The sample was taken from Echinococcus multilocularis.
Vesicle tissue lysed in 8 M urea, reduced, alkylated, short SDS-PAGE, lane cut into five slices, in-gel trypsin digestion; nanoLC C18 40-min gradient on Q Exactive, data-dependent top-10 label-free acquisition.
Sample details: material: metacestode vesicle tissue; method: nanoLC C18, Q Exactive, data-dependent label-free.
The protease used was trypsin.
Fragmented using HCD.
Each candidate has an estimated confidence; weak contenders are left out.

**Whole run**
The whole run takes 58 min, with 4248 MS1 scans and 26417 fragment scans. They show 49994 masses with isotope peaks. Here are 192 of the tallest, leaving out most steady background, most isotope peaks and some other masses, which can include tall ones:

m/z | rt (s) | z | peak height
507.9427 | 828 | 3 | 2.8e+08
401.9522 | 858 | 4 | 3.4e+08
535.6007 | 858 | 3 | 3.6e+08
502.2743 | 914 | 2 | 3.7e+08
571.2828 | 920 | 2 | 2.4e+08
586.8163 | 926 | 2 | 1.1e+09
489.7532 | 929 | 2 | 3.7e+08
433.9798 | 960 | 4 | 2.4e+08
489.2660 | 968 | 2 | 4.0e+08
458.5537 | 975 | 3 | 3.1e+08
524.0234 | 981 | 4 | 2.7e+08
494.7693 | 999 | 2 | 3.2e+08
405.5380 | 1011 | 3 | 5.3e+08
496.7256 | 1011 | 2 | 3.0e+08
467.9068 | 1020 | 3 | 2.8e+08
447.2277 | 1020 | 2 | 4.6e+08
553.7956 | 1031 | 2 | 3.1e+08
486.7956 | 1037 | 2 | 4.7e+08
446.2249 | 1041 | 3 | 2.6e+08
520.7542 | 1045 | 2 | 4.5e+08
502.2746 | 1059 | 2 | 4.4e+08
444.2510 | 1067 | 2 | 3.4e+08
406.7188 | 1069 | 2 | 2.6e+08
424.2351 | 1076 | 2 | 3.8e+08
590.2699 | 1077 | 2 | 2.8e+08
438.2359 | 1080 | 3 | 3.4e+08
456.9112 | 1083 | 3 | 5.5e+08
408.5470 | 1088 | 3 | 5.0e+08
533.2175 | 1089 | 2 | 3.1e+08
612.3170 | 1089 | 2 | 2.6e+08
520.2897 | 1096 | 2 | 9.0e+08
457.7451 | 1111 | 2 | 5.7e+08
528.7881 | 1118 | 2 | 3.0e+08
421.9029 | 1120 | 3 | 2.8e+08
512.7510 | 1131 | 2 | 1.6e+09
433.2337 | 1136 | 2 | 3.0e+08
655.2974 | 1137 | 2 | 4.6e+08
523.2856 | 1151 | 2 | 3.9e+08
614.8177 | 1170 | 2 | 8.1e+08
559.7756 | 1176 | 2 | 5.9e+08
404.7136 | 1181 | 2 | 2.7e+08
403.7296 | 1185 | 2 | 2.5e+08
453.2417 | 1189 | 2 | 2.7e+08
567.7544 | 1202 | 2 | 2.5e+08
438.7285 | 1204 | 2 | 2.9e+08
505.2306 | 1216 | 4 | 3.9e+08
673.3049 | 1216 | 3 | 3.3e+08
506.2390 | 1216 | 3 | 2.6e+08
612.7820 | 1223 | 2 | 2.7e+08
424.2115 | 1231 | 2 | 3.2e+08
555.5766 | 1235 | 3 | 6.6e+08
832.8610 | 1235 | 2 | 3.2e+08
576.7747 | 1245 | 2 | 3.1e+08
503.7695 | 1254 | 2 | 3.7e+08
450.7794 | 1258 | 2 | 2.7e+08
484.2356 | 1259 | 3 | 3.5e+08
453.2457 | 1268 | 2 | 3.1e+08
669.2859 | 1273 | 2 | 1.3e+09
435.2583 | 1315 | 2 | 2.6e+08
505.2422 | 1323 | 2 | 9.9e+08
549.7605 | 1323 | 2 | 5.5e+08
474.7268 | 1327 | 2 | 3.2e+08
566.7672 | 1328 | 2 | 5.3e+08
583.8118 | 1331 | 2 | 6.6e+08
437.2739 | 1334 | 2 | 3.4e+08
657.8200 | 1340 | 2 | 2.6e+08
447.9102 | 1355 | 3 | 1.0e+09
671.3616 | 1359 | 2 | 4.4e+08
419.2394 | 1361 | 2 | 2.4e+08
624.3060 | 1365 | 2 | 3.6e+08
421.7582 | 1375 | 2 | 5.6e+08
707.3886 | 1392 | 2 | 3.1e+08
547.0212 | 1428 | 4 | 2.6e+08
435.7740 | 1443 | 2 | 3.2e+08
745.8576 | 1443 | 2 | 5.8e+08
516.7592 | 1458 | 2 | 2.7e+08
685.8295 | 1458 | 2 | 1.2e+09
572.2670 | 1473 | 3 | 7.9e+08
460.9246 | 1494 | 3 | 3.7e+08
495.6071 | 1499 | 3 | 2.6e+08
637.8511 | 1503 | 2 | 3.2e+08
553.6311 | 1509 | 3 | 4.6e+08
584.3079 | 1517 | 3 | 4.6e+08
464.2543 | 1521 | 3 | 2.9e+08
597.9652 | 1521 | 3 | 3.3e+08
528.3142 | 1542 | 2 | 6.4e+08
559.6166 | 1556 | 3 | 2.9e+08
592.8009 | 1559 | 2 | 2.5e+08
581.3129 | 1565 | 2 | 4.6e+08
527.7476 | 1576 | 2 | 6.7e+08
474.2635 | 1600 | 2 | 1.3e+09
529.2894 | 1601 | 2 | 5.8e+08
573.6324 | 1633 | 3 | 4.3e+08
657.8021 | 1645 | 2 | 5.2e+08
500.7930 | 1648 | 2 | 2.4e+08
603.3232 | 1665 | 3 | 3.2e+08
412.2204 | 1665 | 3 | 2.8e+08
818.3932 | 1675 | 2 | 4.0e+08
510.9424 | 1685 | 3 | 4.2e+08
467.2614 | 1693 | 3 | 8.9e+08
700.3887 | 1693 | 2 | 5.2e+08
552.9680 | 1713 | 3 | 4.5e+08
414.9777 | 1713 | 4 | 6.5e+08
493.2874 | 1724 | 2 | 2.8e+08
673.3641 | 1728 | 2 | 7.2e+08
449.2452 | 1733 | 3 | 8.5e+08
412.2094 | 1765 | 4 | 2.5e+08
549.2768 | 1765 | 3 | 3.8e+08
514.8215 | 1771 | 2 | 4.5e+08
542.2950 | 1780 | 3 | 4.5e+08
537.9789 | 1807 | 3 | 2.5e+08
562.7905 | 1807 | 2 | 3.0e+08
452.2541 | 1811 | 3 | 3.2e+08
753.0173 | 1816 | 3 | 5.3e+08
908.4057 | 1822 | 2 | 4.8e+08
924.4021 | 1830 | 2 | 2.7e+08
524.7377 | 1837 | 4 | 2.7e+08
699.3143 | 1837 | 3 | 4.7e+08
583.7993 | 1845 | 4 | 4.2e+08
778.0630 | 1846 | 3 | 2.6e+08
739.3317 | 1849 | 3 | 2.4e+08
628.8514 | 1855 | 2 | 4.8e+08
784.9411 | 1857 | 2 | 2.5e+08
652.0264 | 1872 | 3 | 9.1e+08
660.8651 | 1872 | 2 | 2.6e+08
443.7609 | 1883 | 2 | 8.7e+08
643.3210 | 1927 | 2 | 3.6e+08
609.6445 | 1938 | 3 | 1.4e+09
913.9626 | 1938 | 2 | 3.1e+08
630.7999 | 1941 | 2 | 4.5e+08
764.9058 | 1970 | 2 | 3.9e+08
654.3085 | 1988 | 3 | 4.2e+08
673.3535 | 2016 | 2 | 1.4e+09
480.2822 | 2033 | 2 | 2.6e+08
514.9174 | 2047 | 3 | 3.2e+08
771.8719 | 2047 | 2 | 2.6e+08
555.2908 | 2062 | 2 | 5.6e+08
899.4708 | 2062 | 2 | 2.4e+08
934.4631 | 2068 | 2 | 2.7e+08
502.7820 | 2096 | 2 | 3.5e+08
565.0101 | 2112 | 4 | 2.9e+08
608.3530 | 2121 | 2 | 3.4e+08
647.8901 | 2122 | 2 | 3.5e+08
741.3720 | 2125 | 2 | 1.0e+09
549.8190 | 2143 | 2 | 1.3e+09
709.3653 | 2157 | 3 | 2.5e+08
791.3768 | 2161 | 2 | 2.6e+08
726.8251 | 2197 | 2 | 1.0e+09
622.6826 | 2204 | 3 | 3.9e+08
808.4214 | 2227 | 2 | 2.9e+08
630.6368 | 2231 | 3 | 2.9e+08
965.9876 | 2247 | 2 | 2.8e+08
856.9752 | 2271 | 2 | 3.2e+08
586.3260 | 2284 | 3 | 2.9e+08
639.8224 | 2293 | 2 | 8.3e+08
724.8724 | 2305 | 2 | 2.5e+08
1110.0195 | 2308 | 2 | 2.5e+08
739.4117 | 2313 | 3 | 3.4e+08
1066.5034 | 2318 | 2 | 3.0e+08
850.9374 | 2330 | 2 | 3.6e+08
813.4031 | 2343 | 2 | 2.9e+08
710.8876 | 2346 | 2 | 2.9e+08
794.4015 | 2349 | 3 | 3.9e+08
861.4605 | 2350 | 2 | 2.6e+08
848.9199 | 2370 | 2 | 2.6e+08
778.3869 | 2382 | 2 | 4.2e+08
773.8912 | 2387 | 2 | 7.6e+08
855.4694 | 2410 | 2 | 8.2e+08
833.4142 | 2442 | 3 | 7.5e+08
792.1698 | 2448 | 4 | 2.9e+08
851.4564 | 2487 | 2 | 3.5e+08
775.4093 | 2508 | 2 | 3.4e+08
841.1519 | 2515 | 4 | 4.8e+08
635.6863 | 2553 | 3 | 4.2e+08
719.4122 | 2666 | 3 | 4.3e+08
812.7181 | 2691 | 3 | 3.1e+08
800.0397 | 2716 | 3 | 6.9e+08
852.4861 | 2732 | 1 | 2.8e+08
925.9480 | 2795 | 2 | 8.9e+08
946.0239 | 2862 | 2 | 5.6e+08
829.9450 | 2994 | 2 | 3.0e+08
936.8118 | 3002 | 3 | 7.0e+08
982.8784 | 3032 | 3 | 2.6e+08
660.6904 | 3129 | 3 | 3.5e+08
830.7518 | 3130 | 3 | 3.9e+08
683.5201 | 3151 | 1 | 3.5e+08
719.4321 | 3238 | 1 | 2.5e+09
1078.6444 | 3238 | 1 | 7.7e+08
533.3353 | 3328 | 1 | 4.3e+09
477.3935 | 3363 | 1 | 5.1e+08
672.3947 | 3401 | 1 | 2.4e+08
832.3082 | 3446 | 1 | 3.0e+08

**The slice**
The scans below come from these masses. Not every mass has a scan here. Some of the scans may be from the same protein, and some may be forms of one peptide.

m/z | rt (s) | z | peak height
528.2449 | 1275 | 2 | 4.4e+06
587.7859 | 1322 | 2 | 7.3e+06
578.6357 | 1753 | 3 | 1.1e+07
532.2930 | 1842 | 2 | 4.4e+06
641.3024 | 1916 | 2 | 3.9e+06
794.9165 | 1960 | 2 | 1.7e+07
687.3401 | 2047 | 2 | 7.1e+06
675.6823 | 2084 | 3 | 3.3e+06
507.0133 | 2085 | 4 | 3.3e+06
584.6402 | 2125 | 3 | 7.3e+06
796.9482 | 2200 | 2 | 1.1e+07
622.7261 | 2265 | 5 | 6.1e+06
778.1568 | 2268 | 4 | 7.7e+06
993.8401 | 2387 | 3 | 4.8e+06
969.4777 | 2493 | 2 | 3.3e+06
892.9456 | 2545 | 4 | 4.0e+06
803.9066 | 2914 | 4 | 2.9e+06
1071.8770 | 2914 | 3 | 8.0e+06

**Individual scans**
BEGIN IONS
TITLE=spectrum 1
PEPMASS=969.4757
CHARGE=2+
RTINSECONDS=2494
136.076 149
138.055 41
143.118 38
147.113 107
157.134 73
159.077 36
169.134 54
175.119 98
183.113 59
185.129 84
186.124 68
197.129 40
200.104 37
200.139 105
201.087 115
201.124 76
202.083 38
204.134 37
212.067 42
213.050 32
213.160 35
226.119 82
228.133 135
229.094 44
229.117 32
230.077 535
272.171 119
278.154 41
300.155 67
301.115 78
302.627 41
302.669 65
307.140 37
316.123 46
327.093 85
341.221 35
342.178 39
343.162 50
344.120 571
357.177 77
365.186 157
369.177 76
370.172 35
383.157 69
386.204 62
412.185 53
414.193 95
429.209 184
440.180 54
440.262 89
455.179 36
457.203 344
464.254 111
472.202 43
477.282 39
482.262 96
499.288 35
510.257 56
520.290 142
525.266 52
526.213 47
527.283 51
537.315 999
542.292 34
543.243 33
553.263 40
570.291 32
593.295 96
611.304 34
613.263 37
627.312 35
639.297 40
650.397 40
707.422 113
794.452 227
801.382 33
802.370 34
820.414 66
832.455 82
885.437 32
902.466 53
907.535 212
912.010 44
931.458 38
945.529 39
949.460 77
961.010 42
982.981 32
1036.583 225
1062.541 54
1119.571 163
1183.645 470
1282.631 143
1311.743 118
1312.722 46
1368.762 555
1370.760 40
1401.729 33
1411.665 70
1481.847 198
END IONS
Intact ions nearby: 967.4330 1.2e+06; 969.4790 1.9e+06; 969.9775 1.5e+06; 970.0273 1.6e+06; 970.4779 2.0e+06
Peptide call: IADNLEYGLENIEVSMK (prob. 99%)
Ion assignments:
  1119.571 y10
  365.186 y3
  136.076 Y immonium
  1282.631 y11
  464.254 y4
  147.113 y1
  593.295 y5
  414.193 b4
  185.129 b2
  949.460 y8
  157.134 a2
  1411.665 y12
  300.155 b3
  820.414 y7
  386.204 a4
  510.257 b5-17
  1062.541 y9
  527.283 b5
  278.154 y2
  639.297 b6-17
  931.458 y8-18
  499.288 a5
  802.370 b7-17
  801.382 b7-18

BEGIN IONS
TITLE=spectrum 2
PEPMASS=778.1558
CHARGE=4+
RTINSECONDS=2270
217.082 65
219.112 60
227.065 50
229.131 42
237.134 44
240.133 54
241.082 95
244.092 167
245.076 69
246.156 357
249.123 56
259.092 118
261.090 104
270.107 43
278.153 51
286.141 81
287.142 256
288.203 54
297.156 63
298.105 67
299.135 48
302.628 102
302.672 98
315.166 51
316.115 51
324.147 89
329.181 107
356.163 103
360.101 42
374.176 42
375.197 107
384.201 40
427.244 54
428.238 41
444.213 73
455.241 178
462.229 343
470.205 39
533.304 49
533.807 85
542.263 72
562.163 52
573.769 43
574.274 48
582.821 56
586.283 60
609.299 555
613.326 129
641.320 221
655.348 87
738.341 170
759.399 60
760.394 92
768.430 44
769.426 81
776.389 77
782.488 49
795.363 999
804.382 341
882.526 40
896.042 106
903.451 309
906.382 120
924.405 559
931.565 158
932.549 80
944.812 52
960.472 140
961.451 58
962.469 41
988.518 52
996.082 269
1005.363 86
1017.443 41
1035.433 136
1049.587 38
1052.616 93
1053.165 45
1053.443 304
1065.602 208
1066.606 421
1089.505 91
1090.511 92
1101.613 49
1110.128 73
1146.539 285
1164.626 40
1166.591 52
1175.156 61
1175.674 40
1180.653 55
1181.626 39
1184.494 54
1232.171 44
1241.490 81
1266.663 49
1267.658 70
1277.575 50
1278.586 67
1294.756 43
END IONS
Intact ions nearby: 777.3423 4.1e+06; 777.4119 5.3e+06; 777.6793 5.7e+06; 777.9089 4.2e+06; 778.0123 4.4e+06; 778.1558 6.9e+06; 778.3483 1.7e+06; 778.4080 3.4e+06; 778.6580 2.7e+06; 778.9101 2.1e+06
Peptide call: AKEDSDDEDIEANILRPAGLQLRPALMK via the M+1 peak (prob. 90%)
Ion assignments:
  996.082 y18^2
  931.565 y17^2
  329.181 b3
  896.042 y16^2
  1052.616 y19^2
  1005.363 b9
  444.213 b4
  1110.128 y20^2
  278.153 y2
  1101.613 y20-17^2
  782.488 y14^2
  1232.171 y22^2
  1294.756 y12

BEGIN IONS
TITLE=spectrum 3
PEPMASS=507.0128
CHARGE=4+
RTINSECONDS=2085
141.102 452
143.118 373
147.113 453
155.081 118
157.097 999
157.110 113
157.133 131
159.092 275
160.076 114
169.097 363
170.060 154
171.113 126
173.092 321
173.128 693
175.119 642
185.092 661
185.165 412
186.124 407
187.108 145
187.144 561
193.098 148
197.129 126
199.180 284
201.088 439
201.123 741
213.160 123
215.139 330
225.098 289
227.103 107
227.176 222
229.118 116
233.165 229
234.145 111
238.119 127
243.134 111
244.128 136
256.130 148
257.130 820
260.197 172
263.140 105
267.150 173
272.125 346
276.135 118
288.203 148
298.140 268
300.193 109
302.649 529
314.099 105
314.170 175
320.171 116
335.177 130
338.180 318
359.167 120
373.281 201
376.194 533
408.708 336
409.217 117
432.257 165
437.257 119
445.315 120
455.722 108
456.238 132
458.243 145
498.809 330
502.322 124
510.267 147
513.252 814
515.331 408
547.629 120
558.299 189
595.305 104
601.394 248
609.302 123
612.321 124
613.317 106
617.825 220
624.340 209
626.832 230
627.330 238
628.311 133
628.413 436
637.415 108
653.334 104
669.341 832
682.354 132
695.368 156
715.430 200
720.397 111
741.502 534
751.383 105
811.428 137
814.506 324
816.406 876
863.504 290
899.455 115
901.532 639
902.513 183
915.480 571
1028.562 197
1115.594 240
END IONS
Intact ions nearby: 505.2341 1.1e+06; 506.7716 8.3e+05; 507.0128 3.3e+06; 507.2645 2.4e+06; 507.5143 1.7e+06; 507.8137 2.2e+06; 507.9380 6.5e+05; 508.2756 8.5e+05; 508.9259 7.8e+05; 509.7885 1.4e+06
Peptide call: SPAELFQHSIVFGVHNSR (prob. 99%)
Ion assignments:
  157.097 a2
  816.406 y7
  669.341 y6
  257.130 y4^2
  513.252 y4
  185.092 b2
  175.119 y1
  915.480 y8
  376.194 y3
  408.708 y7^2
  338.180 internal-HSI
  298.140 internal-PAE
  1115.594 y10
  627.330 y11^2 M+1
  626.832 y11^2
  617.825 y11-18^2
  1028.562 y9
  558.299 y10^2
  314.170 internal-AEL
  256.130 b3
  458.243 y8^2
  682.354 y12-17^2
  335.177 y6^2
  238.119 b3-18
  612.321 y5
  359.167 y3-17
  547.629 y14^3
  320.171 internal-HSI-18
  157.110 y1-18
  455.722 b8^2
Probable second peptide in the scan: ISVNDILIK/2 at m/z 507.81, with y1 147.113, b2 201.123, y2 260.197, b3 300.193, y3 373.281, y5 601.394, y6 715.430, y7 814.506, y8 901.532

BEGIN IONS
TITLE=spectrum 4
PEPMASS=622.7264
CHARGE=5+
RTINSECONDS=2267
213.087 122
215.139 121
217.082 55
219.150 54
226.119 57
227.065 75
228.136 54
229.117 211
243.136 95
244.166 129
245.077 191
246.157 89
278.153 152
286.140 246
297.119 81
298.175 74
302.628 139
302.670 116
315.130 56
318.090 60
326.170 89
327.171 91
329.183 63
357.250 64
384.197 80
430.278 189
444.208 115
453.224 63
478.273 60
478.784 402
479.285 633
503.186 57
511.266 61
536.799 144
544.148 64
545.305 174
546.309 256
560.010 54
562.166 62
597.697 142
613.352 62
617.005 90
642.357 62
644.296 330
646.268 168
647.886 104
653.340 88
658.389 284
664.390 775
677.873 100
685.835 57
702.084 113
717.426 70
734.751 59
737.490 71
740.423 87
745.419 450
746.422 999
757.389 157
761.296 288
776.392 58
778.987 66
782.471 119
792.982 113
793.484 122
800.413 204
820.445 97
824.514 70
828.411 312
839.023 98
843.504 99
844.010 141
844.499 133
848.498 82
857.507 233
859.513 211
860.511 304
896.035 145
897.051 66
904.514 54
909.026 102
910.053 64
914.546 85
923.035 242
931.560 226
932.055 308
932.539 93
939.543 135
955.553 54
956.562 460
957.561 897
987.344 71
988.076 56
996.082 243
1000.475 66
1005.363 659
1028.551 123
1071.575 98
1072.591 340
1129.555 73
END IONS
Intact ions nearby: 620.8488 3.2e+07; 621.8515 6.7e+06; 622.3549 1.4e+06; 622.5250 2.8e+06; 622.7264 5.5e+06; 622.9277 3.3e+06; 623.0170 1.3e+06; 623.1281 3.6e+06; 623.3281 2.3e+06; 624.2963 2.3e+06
Peptide call: AKEDSDDEDIEANILRPAGLQLRPALMK via the M+1 peak (prob. 99%)
Ion assignments:
  957.561 y8 M+1
  664.390 y18^3
  1005.363 b9
  479.285 y8^2 M+1
  956.562 y8
  478.784 y8^2
  932.055 y17^2 M+1
  761.296 b7
  996.082 y18^2
  931.560 y17^2
  646.268 b6
  278.153 y2
  896.035 y16^2
  597.697 y16^3
  939.543 y8-17
  782.471 y14^2
  444.208 b4
  702.084 y19^3
  647.886 y12^2
  839.023 y15^2
  740.423 y20^3
  297.119 internal-EAN-18
  987.344 b9-18
  717.426 y13-17^2
  329.183 b3
  318.090 internal-DSD
  503.186 b9^2
  226.119 internal-PAG
  315.130 internal-EAN

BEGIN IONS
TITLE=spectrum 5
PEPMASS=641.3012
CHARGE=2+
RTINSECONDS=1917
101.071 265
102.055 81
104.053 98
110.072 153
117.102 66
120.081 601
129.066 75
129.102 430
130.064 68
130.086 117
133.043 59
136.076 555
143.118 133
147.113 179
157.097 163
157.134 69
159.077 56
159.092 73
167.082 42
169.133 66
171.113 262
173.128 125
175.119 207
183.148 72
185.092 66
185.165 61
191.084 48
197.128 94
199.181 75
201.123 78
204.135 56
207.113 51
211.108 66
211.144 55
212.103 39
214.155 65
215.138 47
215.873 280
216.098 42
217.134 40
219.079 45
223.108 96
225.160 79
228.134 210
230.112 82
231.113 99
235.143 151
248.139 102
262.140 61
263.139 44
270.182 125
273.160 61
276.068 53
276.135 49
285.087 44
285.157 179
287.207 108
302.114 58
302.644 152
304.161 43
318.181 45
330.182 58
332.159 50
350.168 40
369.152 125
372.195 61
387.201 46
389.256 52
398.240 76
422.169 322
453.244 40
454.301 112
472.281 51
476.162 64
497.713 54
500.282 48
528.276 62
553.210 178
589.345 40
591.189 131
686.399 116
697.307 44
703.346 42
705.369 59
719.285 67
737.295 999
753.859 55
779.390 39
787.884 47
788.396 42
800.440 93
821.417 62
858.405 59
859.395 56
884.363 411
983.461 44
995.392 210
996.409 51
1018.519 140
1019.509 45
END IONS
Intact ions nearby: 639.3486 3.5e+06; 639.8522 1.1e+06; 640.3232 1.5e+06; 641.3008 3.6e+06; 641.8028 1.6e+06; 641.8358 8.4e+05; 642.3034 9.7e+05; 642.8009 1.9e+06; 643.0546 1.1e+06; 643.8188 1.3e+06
Peptide call: LGVQFPSMC[Carbamidomethyl]DK (prob. 99%)
Ion assignments:
  737.295 y6
  120.081 F immonium
  129.102 y1-18
  884.363 y7
  422.169 y3
  101.071 Q immonium
  171.113 b2
  995.392 y8-17
  285.157 internal-GVQ
  147.113 y1
  553.210 y4
  143.118 a2
  591.189 internal-PSMC[Carbamidomethyl]D
  270.182 b3
  369.152 y6^2
  130.086 y1-17
  104.053 M immonium
  398.240 b4
  719.285 y6-18
  476.162 internal-PSMC[Carbamidomethyl]
  528.276 b5-17
  262.140 y2
  133.043 C(cam) immonium
  497.713 y8-18^2
  332.159 internal-FPS

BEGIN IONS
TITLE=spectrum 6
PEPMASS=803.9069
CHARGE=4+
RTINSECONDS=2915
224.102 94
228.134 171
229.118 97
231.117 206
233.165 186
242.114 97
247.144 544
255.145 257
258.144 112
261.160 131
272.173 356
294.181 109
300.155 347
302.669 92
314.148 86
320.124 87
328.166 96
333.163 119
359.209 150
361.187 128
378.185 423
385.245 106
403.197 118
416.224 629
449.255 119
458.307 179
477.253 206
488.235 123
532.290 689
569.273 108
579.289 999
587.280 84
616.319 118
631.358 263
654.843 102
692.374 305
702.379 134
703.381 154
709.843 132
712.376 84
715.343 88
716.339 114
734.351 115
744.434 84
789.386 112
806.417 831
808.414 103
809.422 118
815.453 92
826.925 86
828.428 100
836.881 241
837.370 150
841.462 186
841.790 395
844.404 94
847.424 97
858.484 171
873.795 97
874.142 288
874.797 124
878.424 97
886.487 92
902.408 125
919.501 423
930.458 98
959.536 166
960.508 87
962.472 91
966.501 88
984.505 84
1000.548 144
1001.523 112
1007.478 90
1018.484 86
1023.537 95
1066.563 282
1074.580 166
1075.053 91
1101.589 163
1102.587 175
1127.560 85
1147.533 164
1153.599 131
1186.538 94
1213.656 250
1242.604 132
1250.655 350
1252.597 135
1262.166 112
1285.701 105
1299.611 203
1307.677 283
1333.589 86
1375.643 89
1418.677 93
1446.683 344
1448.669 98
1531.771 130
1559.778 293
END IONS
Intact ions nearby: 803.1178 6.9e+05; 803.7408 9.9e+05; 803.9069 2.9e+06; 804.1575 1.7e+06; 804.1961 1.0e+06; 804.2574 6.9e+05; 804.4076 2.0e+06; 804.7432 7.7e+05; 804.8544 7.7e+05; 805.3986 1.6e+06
Peptide call: IADISALRDGDDGFLPTFGPSFINLYGSPR via the M+1 peak (prob. 99%)
Ion assignments:
  579.289 y5
  806.417 y7
  416.224 y4
  919.501 y8
  272.173 y2
  1250.655 y11
  300.155 b3
  1446.683 b14
  692.374 y6
  1559.778 b15
  1307.677 y12
  1066.563 y9
  255.145 y2-17
  1299.611 b13
  359.209 y3
  1242.604 b12
  1153.599 y10
  1531.771 a15
  403.197 internal-PTFG
  789.386 y7-17
  385.245 internal-ISAL
  242.114 internal-GPS
  224.102 internal-GPS-18
  1418.677 b27-17^2
  715.343 b14-17^2
  320.124 internal-DGF
  826.925 y15^2
  1127.560 b11
  587.280 internal-PTFGPS

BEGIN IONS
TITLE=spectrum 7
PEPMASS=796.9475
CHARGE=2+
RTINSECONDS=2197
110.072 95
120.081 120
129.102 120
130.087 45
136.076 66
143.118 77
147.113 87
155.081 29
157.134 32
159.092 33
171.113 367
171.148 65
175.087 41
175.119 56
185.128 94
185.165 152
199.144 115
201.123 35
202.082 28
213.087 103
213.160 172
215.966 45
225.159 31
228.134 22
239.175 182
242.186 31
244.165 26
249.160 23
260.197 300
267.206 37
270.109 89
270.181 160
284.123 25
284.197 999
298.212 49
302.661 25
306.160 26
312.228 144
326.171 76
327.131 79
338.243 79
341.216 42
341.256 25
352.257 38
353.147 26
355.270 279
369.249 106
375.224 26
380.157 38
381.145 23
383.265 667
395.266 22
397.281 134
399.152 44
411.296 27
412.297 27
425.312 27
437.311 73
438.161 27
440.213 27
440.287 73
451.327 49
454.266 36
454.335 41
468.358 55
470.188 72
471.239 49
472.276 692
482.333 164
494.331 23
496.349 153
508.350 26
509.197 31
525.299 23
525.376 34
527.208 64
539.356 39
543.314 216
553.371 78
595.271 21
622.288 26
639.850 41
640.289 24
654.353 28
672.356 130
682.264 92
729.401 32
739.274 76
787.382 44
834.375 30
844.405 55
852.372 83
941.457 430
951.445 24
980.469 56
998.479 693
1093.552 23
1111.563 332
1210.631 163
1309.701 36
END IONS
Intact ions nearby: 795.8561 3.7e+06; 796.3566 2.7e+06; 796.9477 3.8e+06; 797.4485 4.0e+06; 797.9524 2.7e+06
Peptide call: VALVVLGPGDEAPDLK (prob. 99%)
Ion assignments:
  284.197 b3
  998.479 y10
  472.276 y4
  383.265 b4
  941.457 y9
  171.113 b2
  1111.563 y11
  260.197 y2
  355.270 a4
  543.314 y5
  213.160 internal-LV
  482.333 b5
  1210.631 y12
  270.181 internal-VLG
  185.165 internal-LV-28
  312.228 internal-LVV
  672.356 y6
  129.102 y1-18
  199.144 internal-VV
  369.249 internal-VVLG
  213.087 internal-PD
  185.128 internal-AL
  270.109 internal-PGD
  147.113 y1
  327.131 internal-GPGD
  143.118 a2
  326.171 internal-PDL
  470.188 internal-PGDEA
  171.148 internal-VV-28
  980.469 y10-18
  844.405 y8
  130.087 y1-17
  399.152 internal-PGDE
  787.382 y7
  454.335 a5
  1309.701 y13
  454.266 y4-18
  157.134 internal-AL-28
  242.186 y2-18
  155.081 internal-GP
  425.312 internal-LVVL
  375.224 y3
  284.123 internal-APD
  525.299 y5-18
  1093.552 y11-18

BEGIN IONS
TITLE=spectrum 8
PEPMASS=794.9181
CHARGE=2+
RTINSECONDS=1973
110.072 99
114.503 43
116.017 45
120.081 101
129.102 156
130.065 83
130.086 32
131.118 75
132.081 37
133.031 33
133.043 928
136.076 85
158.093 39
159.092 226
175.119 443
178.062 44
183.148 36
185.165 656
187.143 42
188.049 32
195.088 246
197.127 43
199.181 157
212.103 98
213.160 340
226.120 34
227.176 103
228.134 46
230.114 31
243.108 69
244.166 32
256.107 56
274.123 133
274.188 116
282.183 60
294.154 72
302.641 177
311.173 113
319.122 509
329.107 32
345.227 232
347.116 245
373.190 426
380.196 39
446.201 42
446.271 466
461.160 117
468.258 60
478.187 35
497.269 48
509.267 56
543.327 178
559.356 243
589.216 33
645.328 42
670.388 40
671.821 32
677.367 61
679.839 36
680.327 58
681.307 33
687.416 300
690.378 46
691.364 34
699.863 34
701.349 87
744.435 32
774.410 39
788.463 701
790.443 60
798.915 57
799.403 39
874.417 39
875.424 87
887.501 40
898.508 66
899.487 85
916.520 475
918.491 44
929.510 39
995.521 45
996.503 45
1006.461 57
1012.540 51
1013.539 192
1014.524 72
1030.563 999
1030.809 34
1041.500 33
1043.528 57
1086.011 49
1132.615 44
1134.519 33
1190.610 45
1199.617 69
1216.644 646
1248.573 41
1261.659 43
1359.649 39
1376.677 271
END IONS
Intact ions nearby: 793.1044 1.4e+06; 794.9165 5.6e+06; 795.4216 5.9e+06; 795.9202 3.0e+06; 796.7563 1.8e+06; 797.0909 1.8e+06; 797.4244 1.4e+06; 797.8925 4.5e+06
Peptide call: VLC[Carbamidomethyl]WNQTQITAVR (prob. 99%)
Ion assignments:
  1030.563 y9
  133.043 C(cam) immonium
  788.463 y7
  185.165 a2
  1216.644 y10
  319.122 internal-C[Carbamidomethyl]W-28
  916.520 y8
  446.271 y4
  175.119 y1
  373.190 b3
  213.160 b2
  687.416 y6
  1376.677 y11
  347.116 internal-C[Carbamidomethyl]W
  559.356 y5
  345.227 y3
  159.092 W immonium
  1013.539 y9-17
  274.123 internal-LC[Carbamidomethyl]
  461.160 internal-C[Carbamidomethyl]WN
  274.188 y2
  212.103 internal-QT-18
  899.487 y8-17
  1199.617 y10-17
  243.108 internal-NQ
  898.508 y8-18
  680.327 y11-17^2
  670.388 y6-17
  1359.649 y11-17
  158.093 y1-17
  679.839 y11-18^2
  589.216 internal-C[Carbamidomethyl]WNQ
  230.114 internal-QT

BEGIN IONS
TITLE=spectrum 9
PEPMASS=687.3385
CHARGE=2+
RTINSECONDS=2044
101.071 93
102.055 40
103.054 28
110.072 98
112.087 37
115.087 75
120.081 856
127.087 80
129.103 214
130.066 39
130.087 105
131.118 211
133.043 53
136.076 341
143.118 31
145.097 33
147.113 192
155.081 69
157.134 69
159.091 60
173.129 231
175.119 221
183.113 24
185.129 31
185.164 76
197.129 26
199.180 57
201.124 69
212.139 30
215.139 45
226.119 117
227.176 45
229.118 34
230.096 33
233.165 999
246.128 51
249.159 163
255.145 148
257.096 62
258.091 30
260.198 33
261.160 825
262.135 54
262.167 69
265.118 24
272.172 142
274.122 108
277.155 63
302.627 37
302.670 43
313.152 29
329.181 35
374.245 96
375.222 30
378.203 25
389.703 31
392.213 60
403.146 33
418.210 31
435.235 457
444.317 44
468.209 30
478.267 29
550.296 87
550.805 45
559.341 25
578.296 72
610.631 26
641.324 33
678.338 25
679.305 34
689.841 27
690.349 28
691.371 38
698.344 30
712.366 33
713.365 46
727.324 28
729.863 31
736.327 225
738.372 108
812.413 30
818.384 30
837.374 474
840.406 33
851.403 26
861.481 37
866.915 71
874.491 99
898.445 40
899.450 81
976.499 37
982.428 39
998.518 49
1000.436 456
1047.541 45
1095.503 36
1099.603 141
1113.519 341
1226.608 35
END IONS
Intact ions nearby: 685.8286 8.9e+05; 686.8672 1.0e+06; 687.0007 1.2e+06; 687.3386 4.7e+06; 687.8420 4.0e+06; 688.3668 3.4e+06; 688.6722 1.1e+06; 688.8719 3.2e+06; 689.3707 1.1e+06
Peptide call: FLLYTGEDYPR (prob. 99%)
Ion assignments:
  233.165 a2
  120.081 F immonium
  261.160 b2
  837.374 y7
  435.235 y3
  1000.436 y8
  136.076 Y immonium
  1113.519 y9
  736.327 y6
  175.119 y1
  249.159 internal-LY-28
  255.145 y2-17
  272.172 y2
  374.245 b3
  277.155 internal-LY
  199.180 internal-LL-28
  227.176 internal-LL
  102.055 E immonium
  982.428 y8-18
  112.087 R-17 immonium
  1095.503 y9-18
  1226.608 y10
  679.305 y5
  403.146 internal-TGED
  418.210 y3-17
  378.203 internal-LYT
  678.338 precursor-18^2
  265.118 internal-YT

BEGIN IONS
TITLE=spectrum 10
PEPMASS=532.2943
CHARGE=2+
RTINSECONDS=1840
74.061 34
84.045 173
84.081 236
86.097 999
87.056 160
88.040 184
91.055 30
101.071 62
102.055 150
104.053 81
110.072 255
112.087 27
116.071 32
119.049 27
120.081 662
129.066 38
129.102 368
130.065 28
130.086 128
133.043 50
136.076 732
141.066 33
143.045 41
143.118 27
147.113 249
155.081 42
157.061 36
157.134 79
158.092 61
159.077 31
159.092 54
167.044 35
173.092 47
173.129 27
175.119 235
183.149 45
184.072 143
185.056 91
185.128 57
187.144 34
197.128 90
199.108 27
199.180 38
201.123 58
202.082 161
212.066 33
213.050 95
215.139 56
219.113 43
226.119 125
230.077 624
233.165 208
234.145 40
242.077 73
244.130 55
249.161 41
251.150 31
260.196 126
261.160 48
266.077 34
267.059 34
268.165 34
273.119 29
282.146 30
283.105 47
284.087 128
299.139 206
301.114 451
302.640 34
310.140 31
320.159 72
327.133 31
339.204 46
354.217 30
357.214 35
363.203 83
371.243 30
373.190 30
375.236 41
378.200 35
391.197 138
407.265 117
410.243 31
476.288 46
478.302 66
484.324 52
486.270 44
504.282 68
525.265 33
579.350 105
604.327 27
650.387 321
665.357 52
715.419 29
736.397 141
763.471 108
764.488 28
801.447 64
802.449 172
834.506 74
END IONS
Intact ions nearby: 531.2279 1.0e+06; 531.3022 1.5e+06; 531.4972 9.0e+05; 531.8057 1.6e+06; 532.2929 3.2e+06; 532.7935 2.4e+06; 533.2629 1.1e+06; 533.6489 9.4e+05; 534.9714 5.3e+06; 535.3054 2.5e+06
Peptide call: NDAIATAFIK (prob. 99%)
Ion assignments:
  86.097 L/I immonium
  120.081 F immonium
  230.077 b2
  301.114 b3
  129.102 y1-18
  650.387 y6
  147.113 y1
  84.081 K-17 immonium
  233.165 internal-FI-28
  88.040 D immonium
  202.082 a2
  87.056 a1
  391.197 internal-ATAF
  130.086 y1-17
  284.087 b3-17
  260.196 y2
  226.119 internal-ATA-18
  407.265 y3
  763.471 y7
  579.350 y5
  213.050 b2-17
  157.134 internal-AI-28
  834.506 y8
  320.159 internal-TAF
  478.302 y4
  185.128 internal-AI
  244.130 internal-ATA
  261.160 internal-FI
  173.092 internal-AT
  283.105 b3-18
  219.113 internal-AF
  155.081 internal-AT-18
  357.214 internal-AIAT
  74.061 T immonium
  212.066 b2-18
  273.119 a3

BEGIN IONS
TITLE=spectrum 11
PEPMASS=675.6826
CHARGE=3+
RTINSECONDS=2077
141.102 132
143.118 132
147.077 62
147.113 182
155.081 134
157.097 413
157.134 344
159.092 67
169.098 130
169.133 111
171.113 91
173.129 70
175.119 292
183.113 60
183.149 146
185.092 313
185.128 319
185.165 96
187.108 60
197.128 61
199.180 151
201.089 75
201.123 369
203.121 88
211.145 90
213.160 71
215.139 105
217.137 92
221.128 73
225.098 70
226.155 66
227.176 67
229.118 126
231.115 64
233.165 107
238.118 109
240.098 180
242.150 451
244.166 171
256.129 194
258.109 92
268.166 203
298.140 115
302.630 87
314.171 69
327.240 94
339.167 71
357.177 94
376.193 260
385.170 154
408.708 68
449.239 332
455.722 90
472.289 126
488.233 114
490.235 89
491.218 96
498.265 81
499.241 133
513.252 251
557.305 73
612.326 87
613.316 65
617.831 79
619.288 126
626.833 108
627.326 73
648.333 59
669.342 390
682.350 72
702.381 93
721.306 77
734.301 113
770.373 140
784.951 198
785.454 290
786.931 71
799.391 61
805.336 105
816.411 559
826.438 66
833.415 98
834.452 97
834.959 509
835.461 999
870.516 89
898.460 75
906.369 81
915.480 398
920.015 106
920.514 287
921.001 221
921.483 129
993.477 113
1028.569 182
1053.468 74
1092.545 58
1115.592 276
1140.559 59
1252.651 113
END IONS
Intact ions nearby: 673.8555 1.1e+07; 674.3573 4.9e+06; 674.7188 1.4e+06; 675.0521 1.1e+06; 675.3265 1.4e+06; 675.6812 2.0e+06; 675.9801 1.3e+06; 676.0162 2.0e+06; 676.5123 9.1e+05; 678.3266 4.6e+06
The same neutral mass as scan 3, at another charge and at about the same time. Shared peaks include that scan's y5, y6, y7, y7^2, y8, y9, y10 and y11^2.
Peptide call: SPAELFQHSIVFGVHNSR (prob. 99%)
Ion assignments:
  816.411 y7
  157.097 a2
  915.480 y8
  669.342 y6
  449.239 y8-18^2
  185.092 b2
  175.119 y1
  1115.592 y10
  376.193 y3
  513.252 y4
  256.129 b3
  1028.569 y9
  385.170 b4
  499.241 b9^2
  298.140 internal-PAE
  1252.651 y11
  238.118 b3-18
  626.833 y11^2
  357.177 a4
  455.722 b8^2
  490.235 b9-18^2
  612.326 y5
  617.831 y11-18^2
  898.460 y8-17
  682.350 y12-17^2
  314.171 internal-AEL
  408.708 y7^2
  799.391 y7-17
  1092.545 b10-18

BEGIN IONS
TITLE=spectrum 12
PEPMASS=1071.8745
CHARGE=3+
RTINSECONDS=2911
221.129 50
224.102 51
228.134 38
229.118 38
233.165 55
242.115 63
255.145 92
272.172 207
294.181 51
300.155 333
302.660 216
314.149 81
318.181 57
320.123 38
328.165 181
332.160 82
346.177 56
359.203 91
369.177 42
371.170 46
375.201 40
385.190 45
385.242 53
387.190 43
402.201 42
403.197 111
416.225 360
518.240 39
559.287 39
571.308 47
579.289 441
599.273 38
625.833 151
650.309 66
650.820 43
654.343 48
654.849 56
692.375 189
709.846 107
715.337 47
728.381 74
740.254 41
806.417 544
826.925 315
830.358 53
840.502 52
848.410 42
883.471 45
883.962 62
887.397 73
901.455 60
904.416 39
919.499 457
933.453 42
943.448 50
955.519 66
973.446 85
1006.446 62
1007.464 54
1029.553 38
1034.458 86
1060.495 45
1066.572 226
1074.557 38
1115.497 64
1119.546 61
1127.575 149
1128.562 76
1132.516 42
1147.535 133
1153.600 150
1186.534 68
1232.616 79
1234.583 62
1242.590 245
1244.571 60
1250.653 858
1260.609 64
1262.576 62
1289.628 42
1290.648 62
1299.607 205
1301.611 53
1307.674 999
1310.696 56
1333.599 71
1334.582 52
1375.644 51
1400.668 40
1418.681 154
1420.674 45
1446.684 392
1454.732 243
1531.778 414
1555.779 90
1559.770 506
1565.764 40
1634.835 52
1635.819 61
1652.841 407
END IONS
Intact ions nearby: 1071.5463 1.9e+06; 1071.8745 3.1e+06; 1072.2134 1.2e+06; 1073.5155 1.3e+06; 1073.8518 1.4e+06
Peptide call: IADISALRDGDDGFLPTFGPSFINLYGSPR via the M+2 peak (prob. 98%)
Ion assignments:
  1307.674 y12
  1250.653 y11
  806.417 y7
  1559.770 b15
  919.499 y8
  579.289 y5
  1531.778 a15
  1652.841 y15
  1446.684 b14
  416.225 y4
  300.155 b3
  826.925 y15^2
  1242.590 b12
  1454.732 y13
  1066.572 y9
  272.172 y2
  1299.607 b13
  692.375 y6
  328.165 internal-PTF-18
  1418.681 b27-17^2
  625.833 y11^2
  1153.600 y10
  1127.575 b11
  403.197 internal-PTFG
  255.145 y2-17
  359.203 y3
  1555.779 y14
  332.160 internal-PSF
  314.149 internal-PSF-18
  955.519 b9
  650.309 b13^2
  1260.609 b24^2
  242.115 internal-GPS
  1290.648 y12-17
  1635.819 y15-17
  318.181 internal-GFL
  346.177 internal-PTF
  654.849 y12^2 M+1
  385.242 internal-ISAL
  1634.835 y15-18
  840.502 b8
  224.102 internal-GPS-18
  654.343 y12^2
  715.337 b14-17^2
  571.308 b6
  883.471 y16^2
  387.190 internal-ADIS
  375.201 internal-FIN
  559.287 internal-PSFIN
  228.134 internal-IN
  320.123 internal-DGF
  229.118 internal-DI

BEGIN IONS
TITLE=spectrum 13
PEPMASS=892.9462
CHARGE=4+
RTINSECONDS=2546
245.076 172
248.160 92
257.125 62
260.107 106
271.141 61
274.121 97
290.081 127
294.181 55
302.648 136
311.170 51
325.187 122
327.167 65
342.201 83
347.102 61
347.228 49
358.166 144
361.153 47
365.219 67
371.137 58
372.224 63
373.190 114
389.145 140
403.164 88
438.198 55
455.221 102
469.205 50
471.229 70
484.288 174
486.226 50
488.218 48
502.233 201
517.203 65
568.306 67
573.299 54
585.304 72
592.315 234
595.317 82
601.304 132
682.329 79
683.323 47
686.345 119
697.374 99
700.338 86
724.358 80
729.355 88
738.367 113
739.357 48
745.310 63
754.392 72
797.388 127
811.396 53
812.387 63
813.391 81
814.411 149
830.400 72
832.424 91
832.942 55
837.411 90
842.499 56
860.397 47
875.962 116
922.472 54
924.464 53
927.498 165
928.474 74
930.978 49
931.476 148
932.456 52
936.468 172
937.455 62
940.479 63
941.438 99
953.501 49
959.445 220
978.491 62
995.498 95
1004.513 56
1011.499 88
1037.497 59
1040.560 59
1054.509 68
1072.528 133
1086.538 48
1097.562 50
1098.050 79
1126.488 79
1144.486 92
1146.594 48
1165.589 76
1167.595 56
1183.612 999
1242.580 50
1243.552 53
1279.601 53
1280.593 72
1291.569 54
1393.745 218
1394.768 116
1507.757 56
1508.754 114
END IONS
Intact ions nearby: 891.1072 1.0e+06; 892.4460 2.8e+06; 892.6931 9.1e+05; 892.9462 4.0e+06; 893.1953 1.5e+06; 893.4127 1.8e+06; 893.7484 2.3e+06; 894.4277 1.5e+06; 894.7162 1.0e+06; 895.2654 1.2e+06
Peptide call: VLC[Carbamidomethyl]EVQTELLDEMQQSGVNPIPEDMKVHVTK via the M+2 peak (prob. 75%) / VLC[Carbamidomethyl]EVQTELLDEMQQ[Deamidated]SGVNPIPEDMKVHVTK via the M+1 peak (prob. 10%) / VLC[Carbamidomethyl]EVQTELLDEMQQSGVN[Deamidated]PIPEDMKVHVTK via the M+1 peak (prob. 10%)
Ion assignments for the first candidate:
  1183.612 y10
  592.315 y10^2
  959.445 b8
  1393.745 y12
  502.233 b4
  484.288 y4
  245.076 internal-DE
  931.476 y17-17^2
  1072.528 b9
  601.304 b5
  290.081 internal-C[Carbamidomethyl]E
  325.187 internal-NPI
  875.962 y16^2
  373.190 b3
  260.107 internal-MQ
  697.374 y12^2
  941.438 b8-18
  274.121 internal-LC[Carbamidomethyl]
  995.498 y18-17^2
  248.160 y2
  832.424 y22^3
  729.355 b6
  403.164 internal-LC[Carbamidomethyl]E
  342.201 internal-LLD
  813.391 b7-17
  1165.589 y10-18
  754.392 y13^2
  830.400 b7
  1054.509 b9-18
  517.203 internal-C[Carbamidomethyl]EVQ
  940.479 y8-17
  812.387 b7-18
  257.125 internal-QQ
  271.141 internal-GVN
  842.499 y7
  1167.595 b10-18
  311.170 internal-VNP
  930.978 y17-18^2
  347.228 y3

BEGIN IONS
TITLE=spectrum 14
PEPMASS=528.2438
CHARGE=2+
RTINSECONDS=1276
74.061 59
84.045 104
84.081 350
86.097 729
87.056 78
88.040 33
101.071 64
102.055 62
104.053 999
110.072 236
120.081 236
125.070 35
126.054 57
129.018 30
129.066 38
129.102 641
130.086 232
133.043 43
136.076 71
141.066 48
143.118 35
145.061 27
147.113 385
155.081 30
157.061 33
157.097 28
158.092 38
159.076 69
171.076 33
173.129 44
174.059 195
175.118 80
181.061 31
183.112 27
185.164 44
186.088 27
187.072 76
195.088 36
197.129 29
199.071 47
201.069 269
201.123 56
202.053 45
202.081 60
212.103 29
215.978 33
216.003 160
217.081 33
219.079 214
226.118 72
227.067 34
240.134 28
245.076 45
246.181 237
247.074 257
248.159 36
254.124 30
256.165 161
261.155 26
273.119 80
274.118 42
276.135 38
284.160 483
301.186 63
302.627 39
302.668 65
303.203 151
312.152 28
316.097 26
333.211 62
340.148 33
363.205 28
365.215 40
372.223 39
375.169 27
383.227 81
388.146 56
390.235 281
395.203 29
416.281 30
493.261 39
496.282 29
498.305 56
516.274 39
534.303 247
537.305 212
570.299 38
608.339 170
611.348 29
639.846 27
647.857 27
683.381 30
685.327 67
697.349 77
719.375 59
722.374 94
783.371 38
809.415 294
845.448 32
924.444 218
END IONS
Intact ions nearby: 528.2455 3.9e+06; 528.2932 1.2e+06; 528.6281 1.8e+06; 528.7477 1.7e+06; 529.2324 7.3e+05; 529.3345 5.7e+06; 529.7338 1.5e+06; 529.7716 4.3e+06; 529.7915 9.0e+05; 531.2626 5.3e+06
Peptide call: MDSNAFSGVK (prob. 99%)
Ion assignments:
  104.053 M immonium
  129.102 y1-18
  147.113 y1
  84.081 K-17 immonium
  809.415 y8
  390.235 y4
  247.074 b2
  246.181 y2
  120.081 F immonium
  130.086 y1-17
  924.444 y9
  219.079 a2
  537.305 y5
  608.339 y6
  303.203 y3
  273.119 internal-SNA
  87.056 N immonium
  388.146 internal-DSNA
  372.223 y4-18
  88.040 D immonium
  316.097 b3-18

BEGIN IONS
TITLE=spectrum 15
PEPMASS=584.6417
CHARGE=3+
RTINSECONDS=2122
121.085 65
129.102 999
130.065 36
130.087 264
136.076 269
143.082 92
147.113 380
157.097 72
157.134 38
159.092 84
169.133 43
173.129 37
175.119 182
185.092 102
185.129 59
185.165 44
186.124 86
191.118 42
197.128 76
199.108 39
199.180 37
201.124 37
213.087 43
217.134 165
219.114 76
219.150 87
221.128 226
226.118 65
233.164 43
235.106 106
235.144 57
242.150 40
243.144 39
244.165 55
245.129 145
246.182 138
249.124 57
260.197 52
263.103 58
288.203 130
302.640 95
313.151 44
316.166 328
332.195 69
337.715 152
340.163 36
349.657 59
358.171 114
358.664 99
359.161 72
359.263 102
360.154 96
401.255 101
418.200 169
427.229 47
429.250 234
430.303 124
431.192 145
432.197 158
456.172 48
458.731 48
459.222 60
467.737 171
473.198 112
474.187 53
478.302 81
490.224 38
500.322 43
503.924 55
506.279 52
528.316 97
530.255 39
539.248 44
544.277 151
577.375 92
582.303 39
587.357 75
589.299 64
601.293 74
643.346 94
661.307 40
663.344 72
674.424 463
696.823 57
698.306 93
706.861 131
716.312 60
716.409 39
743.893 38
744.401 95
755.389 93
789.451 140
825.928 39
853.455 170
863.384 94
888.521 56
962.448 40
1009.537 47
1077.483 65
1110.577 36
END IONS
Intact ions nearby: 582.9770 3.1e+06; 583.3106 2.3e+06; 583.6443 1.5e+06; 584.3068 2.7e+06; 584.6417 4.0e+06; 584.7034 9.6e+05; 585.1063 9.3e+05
Peptide call: GGKDDKDFVDPFALVK via the M+1 peak (prob. 99%)
Ion assignments:
  129.102 y1-18
  674.424 y6
  147.113 y1
  316.166 internal-PFA
  130.087 y1-17
  429.250 internal-PFAL
  432.197 b8^2
  337.715 y6^2
  431.192 internal-DPFA
  789.451 y7
  246.182 y2
  430.303 y4
  358.171 b4
  473.198 b5
  359.263 y3
  358.664 b7^2
  528.316 internal-PFALV
  360.154 internal-DPF
  863.384 b8
  698.306 b7-18
  577.375 y5
  601.293 b6
  332.195 internal-FAL
  226.118 b3-17
  1077.483 b10
  716.312 b7
  459.222 internal-FVDP
  349.657 b7-18^2
  696.823 b13^2
  888.521 y8
  456.172 b5-17
  539.248 b10^2
  962.448 b9
  661.307 b12^2
  243.144 b3
  340.163 b4-18

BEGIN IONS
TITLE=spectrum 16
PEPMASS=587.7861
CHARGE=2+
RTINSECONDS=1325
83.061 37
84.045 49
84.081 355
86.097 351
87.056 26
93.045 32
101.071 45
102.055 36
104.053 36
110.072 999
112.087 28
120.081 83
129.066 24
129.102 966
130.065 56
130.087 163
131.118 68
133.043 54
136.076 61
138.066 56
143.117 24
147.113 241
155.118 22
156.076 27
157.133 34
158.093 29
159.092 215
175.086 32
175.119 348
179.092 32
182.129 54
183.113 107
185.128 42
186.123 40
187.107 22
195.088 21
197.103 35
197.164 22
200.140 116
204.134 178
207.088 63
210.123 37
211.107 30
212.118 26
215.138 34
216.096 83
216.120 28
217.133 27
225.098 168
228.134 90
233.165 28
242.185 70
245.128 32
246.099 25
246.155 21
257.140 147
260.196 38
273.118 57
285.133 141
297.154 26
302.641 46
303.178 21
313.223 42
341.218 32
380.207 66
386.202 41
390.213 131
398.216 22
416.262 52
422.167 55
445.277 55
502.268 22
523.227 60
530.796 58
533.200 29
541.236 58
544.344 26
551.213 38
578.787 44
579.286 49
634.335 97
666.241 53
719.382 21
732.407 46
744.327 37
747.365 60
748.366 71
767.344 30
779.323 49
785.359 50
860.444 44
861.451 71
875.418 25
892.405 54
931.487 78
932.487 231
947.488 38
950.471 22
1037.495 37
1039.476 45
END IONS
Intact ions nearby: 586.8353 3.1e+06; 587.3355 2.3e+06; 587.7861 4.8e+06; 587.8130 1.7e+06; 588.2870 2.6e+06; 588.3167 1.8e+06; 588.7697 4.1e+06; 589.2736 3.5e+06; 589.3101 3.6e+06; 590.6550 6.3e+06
Peptide call: HSTNTPFWGK (prob. 99%)
Ion assignments:
  110.072 H immonium
  129.102 y1-18
  84.081 K-17 immonium
  147.113 y1
  159.092 W immonium
  204.134 y2
  225.098 b2
  130.087 y1-17
  390.213 y3
  634.335 y5
  120.081 F immonium
  207.088 b2-18
  523.227 b5-18
  541.236 b5
  785.359 b7
  186.123 y2-18
  1037.495 y9
  197.103 a2
  767.344 b7-18
  87.056 N immonium
  950.471 y8
  187.107 y2-17

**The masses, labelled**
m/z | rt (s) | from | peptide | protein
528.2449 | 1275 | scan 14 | MDSNAFSGVK | Myoferlin (A0A068YBK7)
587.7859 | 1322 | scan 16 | HSTNTPFWGK | Myoferlin (A0A068YBK7)
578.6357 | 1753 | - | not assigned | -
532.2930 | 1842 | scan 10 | NDAIATAFIK | Myoferlin (A0A068YBK7)
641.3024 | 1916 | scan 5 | LGVQFPSMC[Carbamidomethyl]DK | Myoferlin (A0A068YBK7)
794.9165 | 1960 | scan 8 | VLC[Carbamidomethyl]WNQTQITAVR | Myoferlin (A0A068YBK7)
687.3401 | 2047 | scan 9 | FLLYTGEDYPR | Myoferlin (A0A068YBK7)
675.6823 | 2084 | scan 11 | SPAELFQHSIVFGVHNSR | Myoferlin (A0A068YBK7)
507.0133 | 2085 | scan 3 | SPAELFQHSIVFGVHNSR | Myoferlin (A0A068YBK7)
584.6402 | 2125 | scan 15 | GGKDDKDFVDPFALVK via the M+1 peak | Myoferlin (A0A068YBK7)
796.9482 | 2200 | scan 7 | VALVVLGPGDEAPDLK | Myoferlin (A0A068YBK7)
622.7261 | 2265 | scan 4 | AKEDSDDEDIEANILRPAGLQLRPALMK via the M+1 peak | Myoferlin (A0A068YBK7)
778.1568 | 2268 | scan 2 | AKEDSDDEDIEANILRPAGLQLRPALMK via the M+1 peak | Myoferlin (A0A068YBK7)
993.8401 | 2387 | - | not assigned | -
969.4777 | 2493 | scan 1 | IADNLEYGLENIEVSMK | Myoferlin (A0A068YBK7)
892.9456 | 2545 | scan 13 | VLC[Carbamidomethyl]EVQTELLDEMQQSGVNPIPEDMKVHVTK via the M+2 peak (uncertain) | Myoferlin (A0A068YBK7)
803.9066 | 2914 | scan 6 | IADISALRDGDDGFLPTFGPSFINLYGSPR via the M+1 peak | Myoferlin (A0A068YBK7)
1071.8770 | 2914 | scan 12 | IADISALRDGDDGFLPTFGPSFINLYGSPR via the M+2 peak | Myoferlin (A0A068YBK7)

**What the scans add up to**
- Scans 1, 2, 3, 4, 5, 6, 7, 8, 9, 10, 11, 12, 13, 14, 15 and 16: 13 peptides of Myoferlin (EmuJ_000825200, A0A068YBK7). These scans cover residues 211-233, 242-259, 308-372, 377-392, 417-427, 441-480, 506-536 and 632-648 of its 2038 residues.